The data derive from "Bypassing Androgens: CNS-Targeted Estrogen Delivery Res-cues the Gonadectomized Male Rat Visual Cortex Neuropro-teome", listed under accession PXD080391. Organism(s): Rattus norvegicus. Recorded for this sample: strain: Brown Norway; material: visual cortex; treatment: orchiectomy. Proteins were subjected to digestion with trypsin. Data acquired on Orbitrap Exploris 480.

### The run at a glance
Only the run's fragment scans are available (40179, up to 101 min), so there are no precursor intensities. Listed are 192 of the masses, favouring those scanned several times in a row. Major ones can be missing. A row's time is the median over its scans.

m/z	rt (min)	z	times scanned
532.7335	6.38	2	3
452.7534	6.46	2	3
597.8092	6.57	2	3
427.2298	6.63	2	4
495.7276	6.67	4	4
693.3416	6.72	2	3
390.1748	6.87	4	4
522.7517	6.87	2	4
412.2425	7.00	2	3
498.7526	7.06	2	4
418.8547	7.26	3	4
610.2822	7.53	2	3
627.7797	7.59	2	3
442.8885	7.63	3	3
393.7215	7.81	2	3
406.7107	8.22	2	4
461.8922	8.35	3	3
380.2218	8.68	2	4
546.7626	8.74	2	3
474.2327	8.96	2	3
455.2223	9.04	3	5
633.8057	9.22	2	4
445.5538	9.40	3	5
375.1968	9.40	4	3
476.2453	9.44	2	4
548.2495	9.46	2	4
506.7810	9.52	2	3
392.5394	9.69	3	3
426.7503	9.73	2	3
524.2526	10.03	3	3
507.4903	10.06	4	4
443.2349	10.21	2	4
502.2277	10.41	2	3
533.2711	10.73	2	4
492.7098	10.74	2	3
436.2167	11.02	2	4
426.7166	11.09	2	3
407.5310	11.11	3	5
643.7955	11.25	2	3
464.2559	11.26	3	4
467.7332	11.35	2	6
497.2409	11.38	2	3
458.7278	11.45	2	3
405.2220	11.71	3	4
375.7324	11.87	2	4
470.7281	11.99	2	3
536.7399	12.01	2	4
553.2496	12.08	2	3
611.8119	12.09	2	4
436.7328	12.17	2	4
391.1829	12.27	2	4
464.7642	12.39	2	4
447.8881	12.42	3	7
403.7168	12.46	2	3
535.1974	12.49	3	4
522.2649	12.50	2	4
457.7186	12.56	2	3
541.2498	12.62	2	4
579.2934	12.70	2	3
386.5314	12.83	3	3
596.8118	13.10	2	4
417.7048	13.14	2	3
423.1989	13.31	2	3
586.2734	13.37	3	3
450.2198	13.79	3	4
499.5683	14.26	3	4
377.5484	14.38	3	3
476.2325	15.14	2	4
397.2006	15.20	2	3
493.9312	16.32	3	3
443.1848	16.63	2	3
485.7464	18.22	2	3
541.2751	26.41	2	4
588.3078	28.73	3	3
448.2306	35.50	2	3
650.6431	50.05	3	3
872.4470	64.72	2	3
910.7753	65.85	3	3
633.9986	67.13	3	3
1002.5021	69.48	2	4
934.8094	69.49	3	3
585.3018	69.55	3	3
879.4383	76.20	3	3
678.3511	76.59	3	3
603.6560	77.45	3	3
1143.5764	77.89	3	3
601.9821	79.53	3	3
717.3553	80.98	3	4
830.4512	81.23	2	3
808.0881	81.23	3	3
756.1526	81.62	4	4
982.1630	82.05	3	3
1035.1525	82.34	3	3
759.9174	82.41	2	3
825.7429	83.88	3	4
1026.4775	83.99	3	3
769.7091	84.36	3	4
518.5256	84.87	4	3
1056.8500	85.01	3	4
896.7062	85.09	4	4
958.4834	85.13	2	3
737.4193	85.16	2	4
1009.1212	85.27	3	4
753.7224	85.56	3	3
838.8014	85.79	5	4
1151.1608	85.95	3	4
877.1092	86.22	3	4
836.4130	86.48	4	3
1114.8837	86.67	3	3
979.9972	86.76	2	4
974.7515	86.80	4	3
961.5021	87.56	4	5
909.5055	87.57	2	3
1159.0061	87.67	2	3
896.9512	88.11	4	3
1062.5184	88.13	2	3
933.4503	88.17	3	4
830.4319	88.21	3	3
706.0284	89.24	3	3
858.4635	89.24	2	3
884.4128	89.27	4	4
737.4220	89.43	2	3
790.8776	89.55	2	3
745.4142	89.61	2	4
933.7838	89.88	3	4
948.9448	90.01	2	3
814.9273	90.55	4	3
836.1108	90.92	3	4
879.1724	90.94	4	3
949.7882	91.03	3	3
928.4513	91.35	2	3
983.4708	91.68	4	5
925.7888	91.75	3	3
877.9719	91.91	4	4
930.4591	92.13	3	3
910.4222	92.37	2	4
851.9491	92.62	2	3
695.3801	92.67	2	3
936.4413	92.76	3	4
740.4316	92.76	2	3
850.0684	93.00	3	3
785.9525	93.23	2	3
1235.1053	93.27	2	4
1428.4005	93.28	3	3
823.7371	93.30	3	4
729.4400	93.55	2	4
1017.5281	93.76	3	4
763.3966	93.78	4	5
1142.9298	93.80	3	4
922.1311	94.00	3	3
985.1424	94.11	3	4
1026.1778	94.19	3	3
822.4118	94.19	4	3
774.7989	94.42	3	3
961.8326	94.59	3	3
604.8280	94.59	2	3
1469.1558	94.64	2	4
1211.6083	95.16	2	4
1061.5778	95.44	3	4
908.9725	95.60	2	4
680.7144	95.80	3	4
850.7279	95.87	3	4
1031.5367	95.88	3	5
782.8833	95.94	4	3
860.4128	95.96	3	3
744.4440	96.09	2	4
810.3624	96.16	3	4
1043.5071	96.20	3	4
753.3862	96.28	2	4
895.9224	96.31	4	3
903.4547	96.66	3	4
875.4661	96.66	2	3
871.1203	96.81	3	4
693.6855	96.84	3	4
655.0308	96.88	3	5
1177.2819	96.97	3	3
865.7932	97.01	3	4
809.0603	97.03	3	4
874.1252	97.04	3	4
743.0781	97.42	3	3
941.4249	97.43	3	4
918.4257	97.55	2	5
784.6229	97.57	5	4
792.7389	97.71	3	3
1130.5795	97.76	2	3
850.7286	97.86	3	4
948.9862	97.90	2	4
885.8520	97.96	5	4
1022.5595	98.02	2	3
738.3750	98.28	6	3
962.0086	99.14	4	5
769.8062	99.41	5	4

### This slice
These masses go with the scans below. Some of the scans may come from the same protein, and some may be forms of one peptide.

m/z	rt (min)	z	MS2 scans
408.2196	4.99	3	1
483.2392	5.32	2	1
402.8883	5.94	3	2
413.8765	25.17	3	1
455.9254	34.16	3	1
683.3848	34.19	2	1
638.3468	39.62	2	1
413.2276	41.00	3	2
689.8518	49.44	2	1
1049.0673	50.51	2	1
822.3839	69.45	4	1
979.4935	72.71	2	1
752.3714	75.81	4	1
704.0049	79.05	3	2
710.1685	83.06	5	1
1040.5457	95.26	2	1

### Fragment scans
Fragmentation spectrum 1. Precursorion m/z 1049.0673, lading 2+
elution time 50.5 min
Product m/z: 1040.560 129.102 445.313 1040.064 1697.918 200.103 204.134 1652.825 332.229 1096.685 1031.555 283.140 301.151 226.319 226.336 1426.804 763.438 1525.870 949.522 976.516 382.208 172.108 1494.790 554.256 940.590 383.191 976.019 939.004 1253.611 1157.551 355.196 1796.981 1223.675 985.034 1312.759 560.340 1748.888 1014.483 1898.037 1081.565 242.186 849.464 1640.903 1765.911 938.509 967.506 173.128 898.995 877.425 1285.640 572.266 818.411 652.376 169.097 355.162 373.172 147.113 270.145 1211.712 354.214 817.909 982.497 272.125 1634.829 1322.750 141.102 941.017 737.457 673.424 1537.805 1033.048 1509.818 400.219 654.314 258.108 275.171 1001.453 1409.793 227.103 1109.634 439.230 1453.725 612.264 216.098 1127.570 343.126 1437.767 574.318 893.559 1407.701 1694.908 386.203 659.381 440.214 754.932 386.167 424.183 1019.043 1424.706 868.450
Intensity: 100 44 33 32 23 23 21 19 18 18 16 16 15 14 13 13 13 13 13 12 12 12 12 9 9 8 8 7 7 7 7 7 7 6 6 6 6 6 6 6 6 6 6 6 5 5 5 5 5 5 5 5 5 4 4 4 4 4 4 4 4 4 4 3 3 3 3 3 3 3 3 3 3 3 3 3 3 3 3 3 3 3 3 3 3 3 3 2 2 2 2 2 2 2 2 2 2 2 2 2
Top candidate: QATVGDVNTDRPGLLDLKGK
Match confidence: 99%
Peak annotations: 1040.560: p-NH3^2 | 129.102: y1-H2O | 445.313: y4 | 1040.064: p-H2O^2 | 1697.918: y16 | 200.103: b2 | 204.134: y2 | 1652.825: b16 | 332.229: y3 | 1096.685: y10 | 283.140: b3-H2O | 301.151: b3 | 1426.804: y13 | 763.438: y14^2 | 1525.870: y14 | 949.522: y18^2 | 976.516: b19^2 13C | 382.208: b4-H2O | 172.108: a2 | 554.256: b6-H2O | 940.590: y9 | 383.191: b4-NH3 | 976.019: b19^2 | 1157.551: b11 | 1796.981: y17 | 985.034: y19^2 | 1312.759: y12 | 560.340: y5 | 1748.888: b17-NH3 | 1898.037: y18 | 242.186: internal LK | 849.464: y16^2 | 1640.903: y15 | 1765.911: b17 | 967.506: b19-NH3^2 | 898.995: y17^2 | 572.266: b6 | 818.411: b16-H2O^2 13C | 373.172: internal TVGD | 147.113: y1 | 1211.712: y11 | 817.909: b16-H2O^2 | 272.125: internal VGD | 673.424: y6 | 1537.805: b15 | 400.219: b4 | 654.314: b7-NH3 | 1001.453: b10 | 439.230: b5-H2O | 216.098: internal NT | 440.214: b5-NH3 | 754.932: y14-NH3^2 | 386.167: internal GDVN | 1424.706: b14

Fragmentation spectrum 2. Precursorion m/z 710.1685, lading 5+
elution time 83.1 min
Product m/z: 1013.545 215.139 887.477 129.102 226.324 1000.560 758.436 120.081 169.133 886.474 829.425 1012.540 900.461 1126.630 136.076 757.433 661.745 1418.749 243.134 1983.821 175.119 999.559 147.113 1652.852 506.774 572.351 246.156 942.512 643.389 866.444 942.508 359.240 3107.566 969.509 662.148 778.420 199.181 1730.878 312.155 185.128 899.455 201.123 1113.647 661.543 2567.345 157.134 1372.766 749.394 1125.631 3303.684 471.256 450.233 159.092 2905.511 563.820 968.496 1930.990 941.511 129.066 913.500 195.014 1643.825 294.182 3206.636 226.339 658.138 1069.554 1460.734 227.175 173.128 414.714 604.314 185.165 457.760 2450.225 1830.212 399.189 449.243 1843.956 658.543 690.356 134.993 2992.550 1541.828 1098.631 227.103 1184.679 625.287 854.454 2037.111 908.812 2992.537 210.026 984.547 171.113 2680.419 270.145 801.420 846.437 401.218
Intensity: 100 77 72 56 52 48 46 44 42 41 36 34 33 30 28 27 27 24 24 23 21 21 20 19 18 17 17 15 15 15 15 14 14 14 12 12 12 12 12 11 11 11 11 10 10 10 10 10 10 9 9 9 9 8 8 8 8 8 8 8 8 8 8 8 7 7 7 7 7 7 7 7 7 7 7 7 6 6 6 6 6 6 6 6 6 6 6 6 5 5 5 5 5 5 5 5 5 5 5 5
Top candidate: EIPVDSPELKEALGHSIAQLNAQHNHIFYFK selected as M+1
Match confidence: 90%
Peak annotations: 215.139: a2 | 129.102: y1-H2O | 120.081: imm(F) | 136.076: imm(Y) | 661.745: y29^5 13C | 243.134: b2 | 147.113: y1 | 3107.566: y27 | 1730.878: y14 | 312.155: internal PVD | 661.543: y29^5 | 3303.684: y29 | 2905.511: y25 | 968.496: y7 | 1930.990: y16 | 1643.825: y29-NH3^2 | 294.182: y2 | 3206.636: y28 | 1069.554: y28^3 | 604.314: y4 | 399.189: internal PVDS | 1843.956: y15 | 854.454: y6 | 2992.537: y26

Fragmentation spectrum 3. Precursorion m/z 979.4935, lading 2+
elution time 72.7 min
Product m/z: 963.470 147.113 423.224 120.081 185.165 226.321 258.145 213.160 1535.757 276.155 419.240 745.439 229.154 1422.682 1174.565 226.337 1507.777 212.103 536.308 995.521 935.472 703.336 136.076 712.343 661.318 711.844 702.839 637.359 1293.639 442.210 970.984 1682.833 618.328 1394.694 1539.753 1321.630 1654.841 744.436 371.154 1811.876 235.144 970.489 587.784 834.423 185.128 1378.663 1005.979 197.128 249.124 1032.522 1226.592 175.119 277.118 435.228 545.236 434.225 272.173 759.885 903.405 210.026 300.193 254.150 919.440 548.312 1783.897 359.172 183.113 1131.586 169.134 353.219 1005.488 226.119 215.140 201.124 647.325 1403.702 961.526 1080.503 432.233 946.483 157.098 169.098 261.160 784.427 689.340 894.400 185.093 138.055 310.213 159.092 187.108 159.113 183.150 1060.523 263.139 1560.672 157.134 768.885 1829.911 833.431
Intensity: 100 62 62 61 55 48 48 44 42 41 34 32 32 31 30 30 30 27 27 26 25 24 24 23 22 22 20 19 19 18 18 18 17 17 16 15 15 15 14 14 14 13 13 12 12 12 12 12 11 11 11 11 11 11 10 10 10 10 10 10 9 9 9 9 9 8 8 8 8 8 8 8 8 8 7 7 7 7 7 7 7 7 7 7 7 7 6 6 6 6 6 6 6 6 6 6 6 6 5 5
Top candidate: YVRPGGGFEPNFTLFEK
Match confidence: 99%
Peak annotations: 963.470: b9 | 147.113: y1 | 423.224: y3 | 120.081: imm(F) | 258.145: y2-H2O | 1535.757: b14 | 276.155: y2 | 419.240: b3 | 1422.682: b13 | 1174.565: b11 | 1507.777: a14 | 212.103: internal PN | 536.308: y4 | 995.521: y8 | 935.472: a9 | 703.336: b13-NH3^2 | 136.076: imm(Y) | 712.343: b13^2 13C | 661.318: b12^2 | 711.844: b13^2 | 702.839: b13-H2O^2 | 637.359: y5 | 1293.639: a12 | 970.984: p-NH3^2 | 1682.833: b15 | 1394.694: a13 | 1539.753: y14 | 1321.630: b12 | 1654.841: a15 | 1811.876: b16 | 235.144: a2 | 970.489: p-H2O^2 | 587.784: b11^2 | 834.423: b8 | 197.128: internal TL-H2O | 249.124: internal FT | 1032.522: a10 | 277.118: internal FE | 545.236: internal PGGGFE | 359.172: internal PNF | 215.140: internal TL | 261.160: internal LF | 784.427: y6 | 1060.523: b10 | 263.139: b2

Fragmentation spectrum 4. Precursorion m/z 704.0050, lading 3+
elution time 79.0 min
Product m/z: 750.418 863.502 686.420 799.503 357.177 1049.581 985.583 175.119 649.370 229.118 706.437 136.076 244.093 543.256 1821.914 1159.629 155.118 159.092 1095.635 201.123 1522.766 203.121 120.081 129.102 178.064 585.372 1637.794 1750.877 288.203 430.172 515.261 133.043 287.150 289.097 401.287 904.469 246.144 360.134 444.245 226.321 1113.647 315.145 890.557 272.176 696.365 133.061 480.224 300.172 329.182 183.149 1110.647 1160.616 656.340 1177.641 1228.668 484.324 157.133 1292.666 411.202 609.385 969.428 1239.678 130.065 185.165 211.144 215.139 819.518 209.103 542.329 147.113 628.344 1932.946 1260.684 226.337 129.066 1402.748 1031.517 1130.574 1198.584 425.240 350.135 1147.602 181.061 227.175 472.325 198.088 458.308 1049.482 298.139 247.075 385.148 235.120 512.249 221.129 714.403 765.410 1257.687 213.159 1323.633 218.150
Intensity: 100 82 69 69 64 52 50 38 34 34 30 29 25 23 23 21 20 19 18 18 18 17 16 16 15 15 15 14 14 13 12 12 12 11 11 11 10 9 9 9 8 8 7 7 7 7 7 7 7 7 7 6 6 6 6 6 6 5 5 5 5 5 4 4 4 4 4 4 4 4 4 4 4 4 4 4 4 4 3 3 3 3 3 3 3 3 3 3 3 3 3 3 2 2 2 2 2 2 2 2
Top candidate: C[Carbamidomethyl]QALDMMISRPPGFSPFR
Match confidence: 90%
Peak annotations: 175.119: y1 | 1821.914: y16 | 1522.766: y13 | 120.081: imm(F) | 1637.794: y14 | 1750.877: y15 | 133.043: a1 | 289.097: b2 | 904.469: y8 | 360.134: b3 | 696.365: y12^2 | 1932.946: y17-NH3 | 1260.684: y11 | 1130.574: y10-NH3 | 1147.602: y10
Likely interfering peptide: LDQWLTTM[Oxidation]LLR, charge 2, m/z 703.38; its peaks: 229.118: b2 | 288.203: y2 | 357.177: b3 | 401.287: y3 | 543.256: b4 | 649.370: y5 | 656.340: b5 | 750.418: y6 | 863.502: y7 | 1049.581: y8 | 1177.641: y9 | 1292.666: y10

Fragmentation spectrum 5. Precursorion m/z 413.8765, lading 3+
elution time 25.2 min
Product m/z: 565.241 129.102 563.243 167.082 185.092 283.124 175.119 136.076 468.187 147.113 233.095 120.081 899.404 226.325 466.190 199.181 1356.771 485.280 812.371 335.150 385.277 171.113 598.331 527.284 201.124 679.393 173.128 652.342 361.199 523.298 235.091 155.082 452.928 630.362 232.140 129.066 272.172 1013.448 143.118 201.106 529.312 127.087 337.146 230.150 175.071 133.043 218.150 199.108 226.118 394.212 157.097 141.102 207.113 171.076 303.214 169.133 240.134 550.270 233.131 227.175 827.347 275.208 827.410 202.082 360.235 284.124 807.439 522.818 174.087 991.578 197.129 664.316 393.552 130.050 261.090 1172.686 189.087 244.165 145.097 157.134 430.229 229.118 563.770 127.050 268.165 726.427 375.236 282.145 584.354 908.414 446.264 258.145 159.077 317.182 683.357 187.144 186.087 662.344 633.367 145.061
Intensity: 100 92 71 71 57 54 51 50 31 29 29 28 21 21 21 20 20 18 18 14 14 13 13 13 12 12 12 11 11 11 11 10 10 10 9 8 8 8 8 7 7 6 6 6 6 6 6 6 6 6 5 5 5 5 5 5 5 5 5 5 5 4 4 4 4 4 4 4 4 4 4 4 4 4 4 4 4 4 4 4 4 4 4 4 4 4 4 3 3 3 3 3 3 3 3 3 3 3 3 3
Top candidate: LLNSC[Carbamidomethyl]EYKGR
Match confidence: 99%
Peak annotations: 175.119: y1 | 136.076: imm(Y) | 899.404: y7 | 199.181: a2 | 812.371: y6 | 652.342: y5 | 523.298: y4 | 232.140: y2 | 1013.448: y8 | 133.043: imm(C(cam)) | 227.175: b2 | 360.235: y3 | 563.770: y9^2

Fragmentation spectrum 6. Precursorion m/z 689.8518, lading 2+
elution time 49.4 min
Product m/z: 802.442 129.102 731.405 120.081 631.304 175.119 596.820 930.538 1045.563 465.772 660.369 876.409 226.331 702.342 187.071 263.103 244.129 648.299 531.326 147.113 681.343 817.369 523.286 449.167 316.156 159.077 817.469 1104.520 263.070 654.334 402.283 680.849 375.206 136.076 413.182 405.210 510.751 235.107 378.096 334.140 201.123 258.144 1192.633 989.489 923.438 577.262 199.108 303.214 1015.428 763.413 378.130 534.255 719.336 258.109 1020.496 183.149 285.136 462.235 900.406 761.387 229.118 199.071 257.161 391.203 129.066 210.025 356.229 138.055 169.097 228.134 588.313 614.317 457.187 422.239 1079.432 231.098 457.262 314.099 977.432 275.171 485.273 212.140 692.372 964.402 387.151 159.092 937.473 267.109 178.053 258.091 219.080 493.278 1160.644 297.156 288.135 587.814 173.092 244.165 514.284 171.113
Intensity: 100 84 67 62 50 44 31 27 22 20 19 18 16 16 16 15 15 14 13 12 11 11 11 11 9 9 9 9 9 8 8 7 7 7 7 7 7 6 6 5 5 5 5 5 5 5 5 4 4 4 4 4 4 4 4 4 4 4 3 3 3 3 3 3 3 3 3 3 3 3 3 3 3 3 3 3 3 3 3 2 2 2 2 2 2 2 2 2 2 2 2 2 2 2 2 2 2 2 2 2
Top candidate: ADFDKAAEEVKR
Match confidence: 99%
Peak annotations: 802.442: y7 | 731.405: y6 | 120.081: imm(F) | 175.119: y1 | 596.820: y10^2 | 930.538: y8 | 1045.563: y9 | 465.772: y8^2 | 660.369: y5 | 187.071: b2 | 263.103: internal DF | 244.129: internal DK | 648.299: b6 | 531.326: y4 | 681.343: p-NH3^2 | 523.286: y9^2 | 449.167: b4 | 159.077: a2 | 654.334: y11^2 | 402.283: y3 | 680.849: p-H2O^2 | 235.107: internal DF-CO | 334.140: b3 | 201.123: internal EV-CO | 1192.633: y10 | 577.262: b5 | 303.214: y2 | 378.130: internal DFD | 719.336: b7 | 462.235: internal FDKA | 229.118: internal EV | 588.313: y10-H2O^2 13C | 457.262: y8-NH3^2 | 587.814: y10-H2O^2 | 514.284: y9-H2O^2
Likely interfering peptide: KVQEEFDIDM[Oxidation]DAPETER, charge 3, m/z 689.98; its peaks: 356.229: b3 | 405.210: y3 | 485.273: b4 | 534.255: y4 | 614.317: b5 | 631.304: y5 | 702.342: y6 | 761.387: b6 | 817.369: y7 | 876.409: b7 | 964.402: y8 | 989.489: b8 | 1079.432: y9 | 1104.520: b9

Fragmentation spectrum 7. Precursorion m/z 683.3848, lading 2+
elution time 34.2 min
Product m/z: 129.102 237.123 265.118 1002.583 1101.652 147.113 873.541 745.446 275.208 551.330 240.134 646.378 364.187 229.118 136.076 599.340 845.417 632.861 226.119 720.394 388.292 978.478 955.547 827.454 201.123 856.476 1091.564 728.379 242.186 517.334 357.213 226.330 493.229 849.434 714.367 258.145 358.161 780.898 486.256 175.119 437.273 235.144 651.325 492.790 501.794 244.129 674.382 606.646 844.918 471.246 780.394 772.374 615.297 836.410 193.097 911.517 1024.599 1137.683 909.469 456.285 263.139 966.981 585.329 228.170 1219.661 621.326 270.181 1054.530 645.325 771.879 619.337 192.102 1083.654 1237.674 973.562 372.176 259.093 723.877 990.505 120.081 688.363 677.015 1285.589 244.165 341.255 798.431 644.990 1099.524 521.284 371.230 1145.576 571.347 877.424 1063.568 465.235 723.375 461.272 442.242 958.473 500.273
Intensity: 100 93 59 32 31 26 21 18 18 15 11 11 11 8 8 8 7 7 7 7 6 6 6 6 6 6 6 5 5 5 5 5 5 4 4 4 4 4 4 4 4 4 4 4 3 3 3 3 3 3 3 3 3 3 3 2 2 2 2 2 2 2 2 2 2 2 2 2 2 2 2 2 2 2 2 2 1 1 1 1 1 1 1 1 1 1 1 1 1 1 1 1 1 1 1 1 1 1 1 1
Top candidate: TYVEKVEELKK
Match confidence: 99%
Peak annotations: 129.102: y1-H2O | 237.123: a2 | 265.118: b2 | 1002.583: y8 | 1101.652: y9 | 147.113: y1 | 873.541: y7 | 745.446: y6 | 275.208: y2 | 551.330: y9^2 | 240.134: internal EK-H2O | 646.378: y5 | 364.187: b3 | 229.118: internal VE | 136.076: imm(Y) | 632.861: y10^2 | 720.394: b6 | 388.292: y3 | 978.478: b8 | 201.123: internal VE-CO | 1091.564: b9 | 242.186: internal LK | 517.334: y4 | 357.213: internal VEK | 493.229: b4 | 849.434: b7 | 258.145: internal EK | 358.161: internal VEE | 486.256: internal EKVE | 437.273: y7^2 | 235.144: internal YV-CO | 492.790: y8-H2O^2 | 501.794: y8^2 | 674.382: p-H2O^2 | 471.246: internal VEEL | 456.285: internal VEKV | 263.139: internal YV | 228.170: internal KV | 1219.661: b10 | 621.326: b5 | 372.176: internal EEL | 259.093: internal EE | 371.230: internal ELK | 1063.568: a9 | 465.235: a4 | 500.273: internal EELK

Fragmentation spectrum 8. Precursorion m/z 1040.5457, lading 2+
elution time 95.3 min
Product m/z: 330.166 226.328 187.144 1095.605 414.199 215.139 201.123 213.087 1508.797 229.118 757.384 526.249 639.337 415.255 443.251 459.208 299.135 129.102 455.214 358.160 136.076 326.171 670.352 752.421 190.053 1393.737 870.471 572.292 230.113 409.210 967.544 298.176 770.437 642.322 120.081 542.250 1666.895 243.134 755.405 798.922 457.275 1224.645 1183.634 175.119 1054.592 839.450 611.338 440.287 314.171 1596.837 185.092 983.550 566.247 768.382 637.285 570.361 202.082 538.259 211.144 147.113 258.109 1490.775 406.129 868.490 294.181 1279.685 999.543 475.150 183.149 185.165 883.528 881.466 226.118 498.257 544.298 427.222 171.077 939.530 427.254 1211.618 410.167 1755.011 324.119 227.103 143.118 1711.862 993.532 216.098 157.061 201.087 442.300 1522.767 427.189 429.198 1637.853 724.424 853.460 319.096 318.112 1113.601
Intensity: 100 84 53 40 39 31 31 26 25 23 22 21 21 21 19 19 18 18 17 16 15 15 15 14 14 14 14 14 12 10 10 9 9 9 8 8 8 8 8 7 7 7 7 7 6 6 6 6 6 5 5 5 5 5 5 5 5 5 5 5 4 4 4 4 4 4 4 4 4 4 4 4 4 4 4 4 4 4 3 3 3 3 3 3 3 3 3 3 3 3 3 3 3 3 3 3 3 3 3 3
Top candidate: TIDIEPDIEALLSKQPSNP
Match confidence: 99%
Peak annotations: 330.166: b3 | 187.144: a2 | 414.199: y4 | 215.139: b2 | 213.087: y2-NH3 | 1508.797: y14 | 757.384: y7 | 526.249: internal PDIEA | 639.337: internal PDIEAL | 415.255: a4 | 443.251: b4 | 299.135: y3-H2O | 455.214: internal DIEP | 358.160: internal DIE | 326.171: internal PDI | 670.352: y6 | 1393.737: y13-H2O | 870.471: y8 | 572.292: b5 | 230.113: y2 | 1666.895: b15 | 457.275: internal LSKQ | 1183.634: y11 | 1054.592: y10 | 314.171: internal IEA | 983.550: y9 | 1490.775: y14-H2O | 1279.685: y12-NH3 | 544.298: a5 | 427.254: internal IEAL | 442.300: internal LLSK | 429.198: internal DIEA | 1637.853: y15

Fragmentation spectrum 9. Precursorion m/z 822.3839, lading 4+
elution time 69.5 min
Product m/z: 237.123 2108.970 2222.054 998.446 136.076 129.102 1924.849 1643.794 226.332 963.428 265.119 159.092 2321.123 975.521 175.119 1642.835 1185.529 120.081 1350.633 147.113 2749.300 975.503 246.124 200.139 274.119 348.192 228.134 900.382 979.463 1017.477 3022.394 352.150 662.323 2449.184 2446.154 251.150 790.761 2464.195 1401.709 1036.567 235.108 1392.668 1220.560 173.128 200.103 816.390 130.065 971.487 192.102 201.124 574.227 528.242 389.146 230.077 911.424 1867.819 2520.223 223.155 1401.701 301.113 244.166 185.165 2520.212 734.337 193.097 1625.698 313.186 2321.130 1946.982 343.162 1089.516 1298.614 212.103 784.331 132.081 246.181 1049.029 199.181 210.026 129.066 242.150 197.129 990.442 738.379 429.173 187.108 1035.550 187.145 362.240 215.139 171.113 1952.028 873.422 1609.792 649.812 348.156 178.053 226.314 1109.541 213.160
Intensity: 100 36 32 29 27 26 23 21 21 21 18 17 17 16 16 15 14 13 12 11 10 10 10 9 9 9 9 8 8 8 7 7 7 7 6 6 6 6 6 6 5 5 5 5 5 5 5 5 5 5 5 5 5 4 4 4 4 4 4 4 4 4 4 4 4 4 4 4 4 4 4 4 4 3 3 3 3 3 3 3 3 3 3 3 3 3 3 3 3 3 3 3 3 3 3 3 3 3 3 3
Top candidate: TYSWDNAQVILAGNKC[Carbamidomethyl]DMEDERVVSTER
Match confidence: 99%
Peak annotations: 237.123: a2 | 2108.970: y18 | 2222.054: y19 | 998.446: y17^2 | 136.076: imm(Y) | 1924.849: y16 | 265.119: b2 | 159.092: imm(W) | 2321.123: y20 | 975.521: y8 | 175.119: y1 | 1350.633: y11 | 2749.300: y24 | 246.124: internal SW-CO | 200.139: internal QV-CO | 274.119: internal SW | 228.134: internal QV | 3022.394: y26 | 352.150: b3 | 2449.184: y21 | 200.103: internal AQ | 389.146: internal SWD | 230.077: internal DN | 911.424: b16^2 | 1867.819: y15 | 2520.223: y22 | 301.113: internal DNA | 185.165: internal VI-CO | 1625.698: y13 | 129.066: internal AG | 242.150: internal LAG | 429.173: internal DNAQ | 187.108: internal VS | 213.160: internal VI

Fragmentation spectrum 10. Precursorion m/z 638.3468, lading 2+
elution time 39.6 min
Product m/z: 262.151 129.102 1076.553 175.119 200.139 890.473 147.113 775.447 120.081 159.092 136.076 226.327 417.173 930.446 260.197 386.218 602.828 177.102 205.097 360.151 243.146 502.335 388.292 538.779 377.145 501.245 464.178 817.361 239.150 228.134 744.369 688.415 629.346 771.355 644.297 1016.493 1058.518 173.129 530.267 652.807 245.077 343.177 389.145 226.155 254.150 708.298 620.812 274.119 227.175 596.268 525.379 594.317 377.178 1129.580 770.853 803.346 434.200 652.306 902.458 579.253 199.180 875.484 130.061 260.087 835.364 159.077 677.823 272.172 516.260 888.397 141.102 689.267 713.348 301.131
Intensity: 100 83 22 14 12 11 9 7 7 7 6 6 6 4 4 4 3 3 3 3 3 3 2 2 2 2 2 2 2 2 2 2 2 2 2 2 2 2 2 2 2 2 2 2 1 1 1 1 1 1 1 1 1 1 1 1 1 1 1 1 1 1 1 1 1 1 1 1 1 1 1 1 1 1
Top candidate: AKWDSWNKLK
Match confidence: 99%
Peak annotations: 129.102: y1-H2O | 1076.553: y8 | 200.139: b2 | 890.473: y7 | 147.113: y1 | 775.447: y6 | 159.092: imm(W) | 260.197: y2 | 386.218: b3 | 602.828: y9^2 | 502.335: y4 | 388.292: y3 | 538.779: y8^2 | 501.245: b4 | 688.415: y5 | 629.346: p-H2O^2 | 1016.493: b8 | 530.267: y8-NH3^2 | 389.145: internal WDS | 594.317: y9-NH3^2 | 1129.580: b9 | 516.260: internal SWNK | 888.397: b7

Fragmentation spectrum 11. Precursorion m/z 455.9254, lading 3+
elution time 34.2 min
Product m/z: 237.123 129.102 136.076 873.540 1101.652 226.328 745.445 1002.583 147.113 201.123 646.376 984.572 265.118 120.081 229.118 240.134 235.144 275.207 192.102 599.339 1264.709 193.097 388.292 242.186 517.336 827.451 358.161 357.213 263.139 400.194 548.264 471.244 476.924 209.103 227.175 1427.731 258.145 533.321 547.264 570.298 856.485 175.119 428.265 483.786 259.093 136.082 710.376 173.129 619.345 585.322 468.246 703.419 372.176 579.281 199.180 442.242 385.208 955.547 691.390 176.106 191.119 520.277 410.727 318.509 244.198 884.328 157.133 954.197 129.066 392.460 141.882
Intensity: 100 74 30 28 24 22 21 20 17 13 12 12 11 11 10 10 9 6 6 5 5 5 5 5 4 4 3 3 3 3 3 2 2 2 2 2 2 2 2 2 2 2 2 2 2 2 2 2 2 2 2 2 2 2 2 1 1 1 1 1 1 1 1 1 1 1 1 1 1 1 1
The same neutral mass as scan 7, at another charge and at about the same time. Shared peaks include scan 7's y2, y3, y4, y5, y6, y7, y8 and y9.
Top candidate: TYVEKVEELKK
Match confidence: 99%
Peak annotations: 237.123: a2 | 129.102: y1-H2O | 136.076: imm(Y) | 873.540: y7 | 1101.652: y9 | 745.445: y6 | 1002.583: y8 | 147.113: y1 | 201.123: internal VE-CO | 646.376: y5 | 984.572: y8-H2O | 265.118: b2 | 229.118: internal VE | 240.134: internal EK-H2O | 235.144: internal YV-CO | 275.207: y2 | 1264.709: y10 | 388.292: y3 | 242.186: internal LK | 517.336: y4 | 358.161: internal VEE | 357.213: internal VEK | 263.139: internal YV | 471.244: internal VEEL | 258.145: internal EK | 428.265: y7-H2O^2 | 259.093: internal EE | 372.176: internal EEL | 520.277: internal YVEK

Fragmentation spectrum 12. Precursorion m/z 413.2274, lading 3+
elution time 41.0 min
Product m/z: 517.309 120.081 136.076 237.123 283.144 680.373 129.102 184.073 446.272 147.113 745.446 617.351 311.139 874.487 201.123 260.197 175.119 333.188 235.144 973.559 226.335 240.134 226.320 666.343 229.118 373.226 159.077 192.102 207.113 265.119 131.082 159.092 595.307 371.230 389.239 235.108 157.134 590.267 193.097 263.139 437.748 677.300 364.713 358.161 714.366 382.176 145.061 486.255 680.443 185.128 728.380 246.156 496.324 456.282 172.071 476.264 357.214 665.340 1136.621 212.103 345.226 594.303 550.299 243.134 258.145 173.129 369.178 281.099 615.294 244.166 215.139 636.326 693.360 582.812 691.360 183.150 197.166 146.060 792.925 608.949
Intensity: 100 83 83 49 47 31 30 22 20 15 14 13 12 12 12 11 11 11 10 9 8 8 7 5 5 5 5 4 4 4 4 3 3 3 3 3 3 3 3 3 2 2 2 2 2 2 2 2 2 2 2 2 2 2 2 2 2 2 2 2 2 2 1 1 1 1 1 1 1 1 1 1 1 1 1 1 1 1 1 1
Relative to scan 11, the neutral mass is about 128.09 Da lighter. Shared peaks include scan 11's b2 and y1. Moved by the same mass: scan 11's y3 to 260.197 (y2 here), y4 to 389.239 (y3 here), y6 to 617.351 (y5 here), y7 to 745.446 (y6 here), y8 to 874.487 (y7 here).
Top candidate: TYVEKVEELK
Match confidence: 99%
Peak annotations: 136.076: imm(Y) | 237.123: a2 | 129.102: y1-H2O | 147.113: y1 | 745.446: y6 | 617.351: y5 | 874.487: y7 | 260.197: y2 | 973.559: y8 | 373.226: y6^2 | 265.119: b2 | 371.230: y3-H2O | 389.239: y3 | 437.748: y7^2 | 364.713: y6-NH3^2 | 358.161: internal VEE | 486.255: internal EKVE | 456.282: internal VEKV | 357.214: internal VEK | 1136.621: y9
Likely interfering peptide: FYALSAR, charge 2, m/z 414.22; its peaks: 175.119: y1 | 246.156: y2 | 311.139: b2 | 333.188: y3 | 382.176: b3 | 446.272: y4 | 517.309: y5 | 680.373: y6

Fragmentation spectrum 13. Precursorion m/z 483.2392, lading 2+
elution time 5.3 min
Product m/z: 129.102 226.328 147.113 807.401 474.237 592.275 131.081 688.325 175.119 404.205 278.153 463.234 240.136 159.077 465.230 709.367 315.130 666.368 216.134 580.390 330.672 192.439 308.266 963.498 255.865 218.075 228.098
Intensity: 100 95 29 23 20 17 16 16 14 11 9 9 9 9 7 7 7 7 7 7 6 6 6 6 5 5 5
Top candidate: GTSKENAMK
Match confidence: 99%
Peak annotations: 129.102: y1-H2O | 147.113: y1 | 807.401: y7 | 474.237: p-H2O^2 | 592.275: y5 | 131.081: a2 | 688.325: b7 | 404.205: y7^2 | 278.153: y2 | 463.234: y4 | 159.077: b2 | 315.130: internal ENA | 228.098: b3-H2O

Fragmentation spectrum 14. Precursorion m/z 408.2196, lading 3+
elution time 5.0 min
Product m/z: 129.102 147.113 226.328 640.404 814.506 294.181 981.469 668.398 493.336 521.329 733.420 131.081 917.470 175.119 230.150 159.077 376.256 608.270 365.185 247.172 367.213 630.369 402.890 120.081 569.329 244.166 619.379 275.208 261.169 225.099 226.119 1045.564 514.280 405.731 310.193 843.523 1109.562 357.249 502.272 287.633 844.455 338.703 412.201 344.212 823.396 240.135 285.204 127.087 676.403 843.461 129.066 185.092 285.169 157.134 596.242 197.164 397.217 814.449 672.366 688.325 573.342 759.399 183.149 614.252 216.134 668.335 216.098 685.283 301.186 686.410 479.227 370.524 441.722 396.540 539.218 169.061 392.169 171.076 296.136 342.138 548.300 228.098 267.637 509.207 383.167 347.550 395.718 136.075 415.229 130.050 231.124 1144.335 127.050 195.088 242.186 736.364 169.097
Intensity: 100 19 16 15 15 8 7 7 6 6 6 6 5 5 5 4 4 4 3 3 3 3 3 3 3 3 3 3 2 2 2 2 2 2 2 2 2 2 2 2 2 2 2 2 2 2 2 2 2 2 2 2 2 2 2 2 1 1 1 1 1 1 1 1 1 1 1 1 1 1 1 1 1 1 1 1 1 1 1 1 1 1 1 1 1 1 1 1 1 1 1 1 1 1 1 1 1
Top candidate: LKGTSKENAM[Oxidation]K
Match confidence: 90%
Peak annotations: 129.102: y1-H2O | 147.113: y1 | 981.469: y9 | 917.470: y9-CH4SO | 230.150: y2-CH4SO | 608.270: y5 | 365.185: y3 | 1045.564: y10-CH4SO | 1109.562: y10 | 412.201: y7^2 | 823.396: y7 | 672.366: y6-CH4SO | 759.399: y7-CH4SO | 301.186: y3-CH4SO | 479.227: y4 | 370.524: y10^3 | 415.229: y4-CH4SO | 242.186: b2 | 736.364: y6

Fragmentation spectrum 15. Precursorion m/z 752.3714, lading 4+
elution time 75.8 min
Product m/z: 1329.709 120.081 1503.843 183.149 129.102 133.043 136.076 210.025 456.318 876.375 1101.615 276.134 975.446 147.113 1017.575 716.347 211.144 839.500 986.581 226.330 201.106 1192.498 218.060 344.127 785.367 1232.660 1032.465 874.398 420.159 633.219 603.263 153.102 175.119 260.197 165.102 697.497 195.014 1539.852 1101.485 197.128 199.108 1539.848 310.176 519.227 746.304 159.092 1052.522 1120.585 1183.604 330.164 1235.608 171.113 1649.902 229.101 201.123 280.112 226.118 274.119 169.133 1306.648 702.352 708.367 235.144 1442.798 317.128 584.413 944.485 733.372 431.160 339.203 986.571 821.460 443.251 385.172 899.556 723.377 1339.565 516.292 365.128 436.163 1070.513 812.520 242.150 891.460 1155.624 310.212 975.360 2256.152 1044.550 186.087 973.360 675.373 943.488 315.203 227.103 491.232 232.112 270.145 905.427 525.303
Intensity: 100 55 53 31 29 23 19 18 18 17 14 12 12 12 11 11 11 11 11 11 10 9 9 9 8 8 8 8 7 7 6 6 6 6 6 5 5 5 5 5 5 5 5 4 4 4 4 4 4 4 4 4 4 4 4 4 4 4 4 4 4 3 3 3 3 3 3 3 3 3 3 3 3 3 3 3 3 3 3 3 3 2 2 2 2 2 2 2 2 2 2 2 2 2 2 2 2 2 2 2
Top candidate: KTEEDLC[Carbamidomethyl]VGC[Carbamidomethyl]FQPIPMDSSDLKPVLK
Match confidence: 99%
Peak annotations: 1329.709: y12 | 120.081: imm(F) | 129.102: y1-H2O | 133.043: imm(C(cam)) | 456.318: y4 | 876.375: b7 | 1101.615: y10 | 975.446: b8 | 147.113: y1 | 716.347: b6 | 986.581: y9 | 1192.498: b10 | 344.127: internal PMD | 1232.660: y11 | 1032.465: b9 | 633.219: internal PMDSSD | 603.263: b5 | 260.197: y2 | 697.497: y6 | 1539.848: y14 | 1649.902: y15-H2O | 1442.798: y13 | 317.128: internal C[Carbamidomethyl]VG | 584.413: y5 | 431.160: internal PMDS | 339.203: internal QPI | 899.556: y8 | 1339.565: b11 | 365.128: internal GC[Carbamidomethyl]F | 436.163: internal C[Carbamidomethyl]FQ | 812.520: y7 | 310.212: internal PVL

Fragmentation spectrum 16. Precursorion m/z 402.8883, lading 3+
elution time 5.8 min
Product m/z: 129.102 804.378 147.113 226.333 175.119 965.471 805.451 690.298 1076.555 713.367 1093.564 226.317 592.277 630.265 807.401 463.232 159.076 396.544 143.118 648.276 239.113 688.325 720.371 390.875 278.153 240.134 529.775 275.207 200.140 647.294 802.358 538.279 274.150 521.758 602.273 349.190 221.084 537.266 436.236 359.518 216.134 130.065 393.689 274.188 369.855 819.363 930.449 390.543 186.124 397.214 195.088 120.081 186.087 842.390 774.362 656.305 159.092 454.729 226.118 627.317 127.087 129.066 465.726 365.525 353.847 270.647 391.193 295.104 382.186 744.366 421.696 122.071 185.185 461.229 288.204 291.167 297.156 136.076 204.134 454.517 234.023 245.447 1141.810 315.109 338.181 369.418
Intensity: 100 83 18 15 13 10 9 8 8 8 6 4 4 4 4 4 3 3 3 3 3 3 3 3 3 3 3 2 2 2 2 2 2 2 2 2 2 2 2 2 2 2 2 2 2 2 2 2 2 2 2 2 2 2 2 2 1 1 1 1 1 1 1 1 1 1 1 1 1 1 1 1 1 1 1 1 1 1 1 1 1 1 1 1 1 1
Relative to scan 14, this peptide measures about 15.99 Da lighter. The peaks in common include scan 14's y1. Moved by the same mass: that scan's y3 to 349.190, y4 to 463.232, y5 to 592.277, y6 to 720.371, y7 to 807.401.
Top candidate: LKGTSKENAMK
Match confidence: 99%
Peak annotations: 129.102: y1-H2O | 147.113: y1 | 965.471: y9 | 1093.564: y10 | 592.277: y5 | 807.401: y7 | 463.232: y4 | 720.371: y6 | 278.153: y2 | 538.279: y10-H2O^2 | 349.190: y3 | 397.214: p-NH3^3 | 454.729: y8^2

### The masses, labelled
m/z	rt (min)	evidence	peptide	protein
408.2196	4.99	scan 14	LKGTSKENAM[Oxidation]K	Dbi
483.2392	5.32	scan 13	GTSKENAMK	Dbi
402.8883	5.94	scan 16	LKGTSKENAMK	Dbi
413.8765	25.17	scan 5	LLNSC[Carbamidomethyl]EYKGR	Map1 (or a close relative)
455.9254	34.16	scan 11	TYVEKVEELKK	Dbi
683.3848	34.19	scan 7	TYVEKVEELKK	Dbi
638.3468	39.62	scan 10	AKWDSWNKLK	Dbi
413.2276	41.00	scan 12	TYVEKVEELK	Dbi
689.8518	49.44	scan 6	ADFDKAAEEVKR	Dbi
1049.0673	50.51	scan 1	QATVGDVNTDRPGLLDLKGK	Dbi
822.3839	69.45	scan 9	TYSWDNAQVILAGNKC[Carbamidomethyl]DMEDERVVSTER	Rab3c
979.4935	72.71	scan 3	YVRPGGGFEPNFTLFEK	Gpx1
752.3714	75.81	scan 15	KTEEDLC[Carbamidomethyl]VGC[Carbamidomethyl]FQPIPMDSSDLKPVLK	Map1 (or a close relative)
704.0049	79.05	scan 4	C[Carbamidomethyl]QALDMMISRPPGFSPFR	Map1 (or a close relative)
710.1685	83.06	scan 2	EIPVDSPELKEALGHSIAQLNAQHNHIFYFK selected as M+1	Map1
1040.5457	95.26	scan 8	TIDIEPDIEALLSKQPSNP	Gpx1

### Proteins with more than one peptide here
- Scans 1, 6, 7, 10, 11, 12, 13, 14 and 16: 7 peptides of Acyl-CoA-binding protein (Dbi, P11030). These scans cover residues 4-15 and 34-83 of its 87 residues.
- Scans 2, 4, 5 and 15: 4 peptides of T-kininogen 1 (Map1, P01048). These scans cover residues 135-160, 269-299, 369-386 and 400-409 of its 430 residues. 3 of the peptides could also come from a close relative.
- Scans 3 and 8: 2 peptides of Glutathione peroxidase 1 (Gpx1, P04041). These scans cover residues 96-112 and 183-201 of its 201 residues.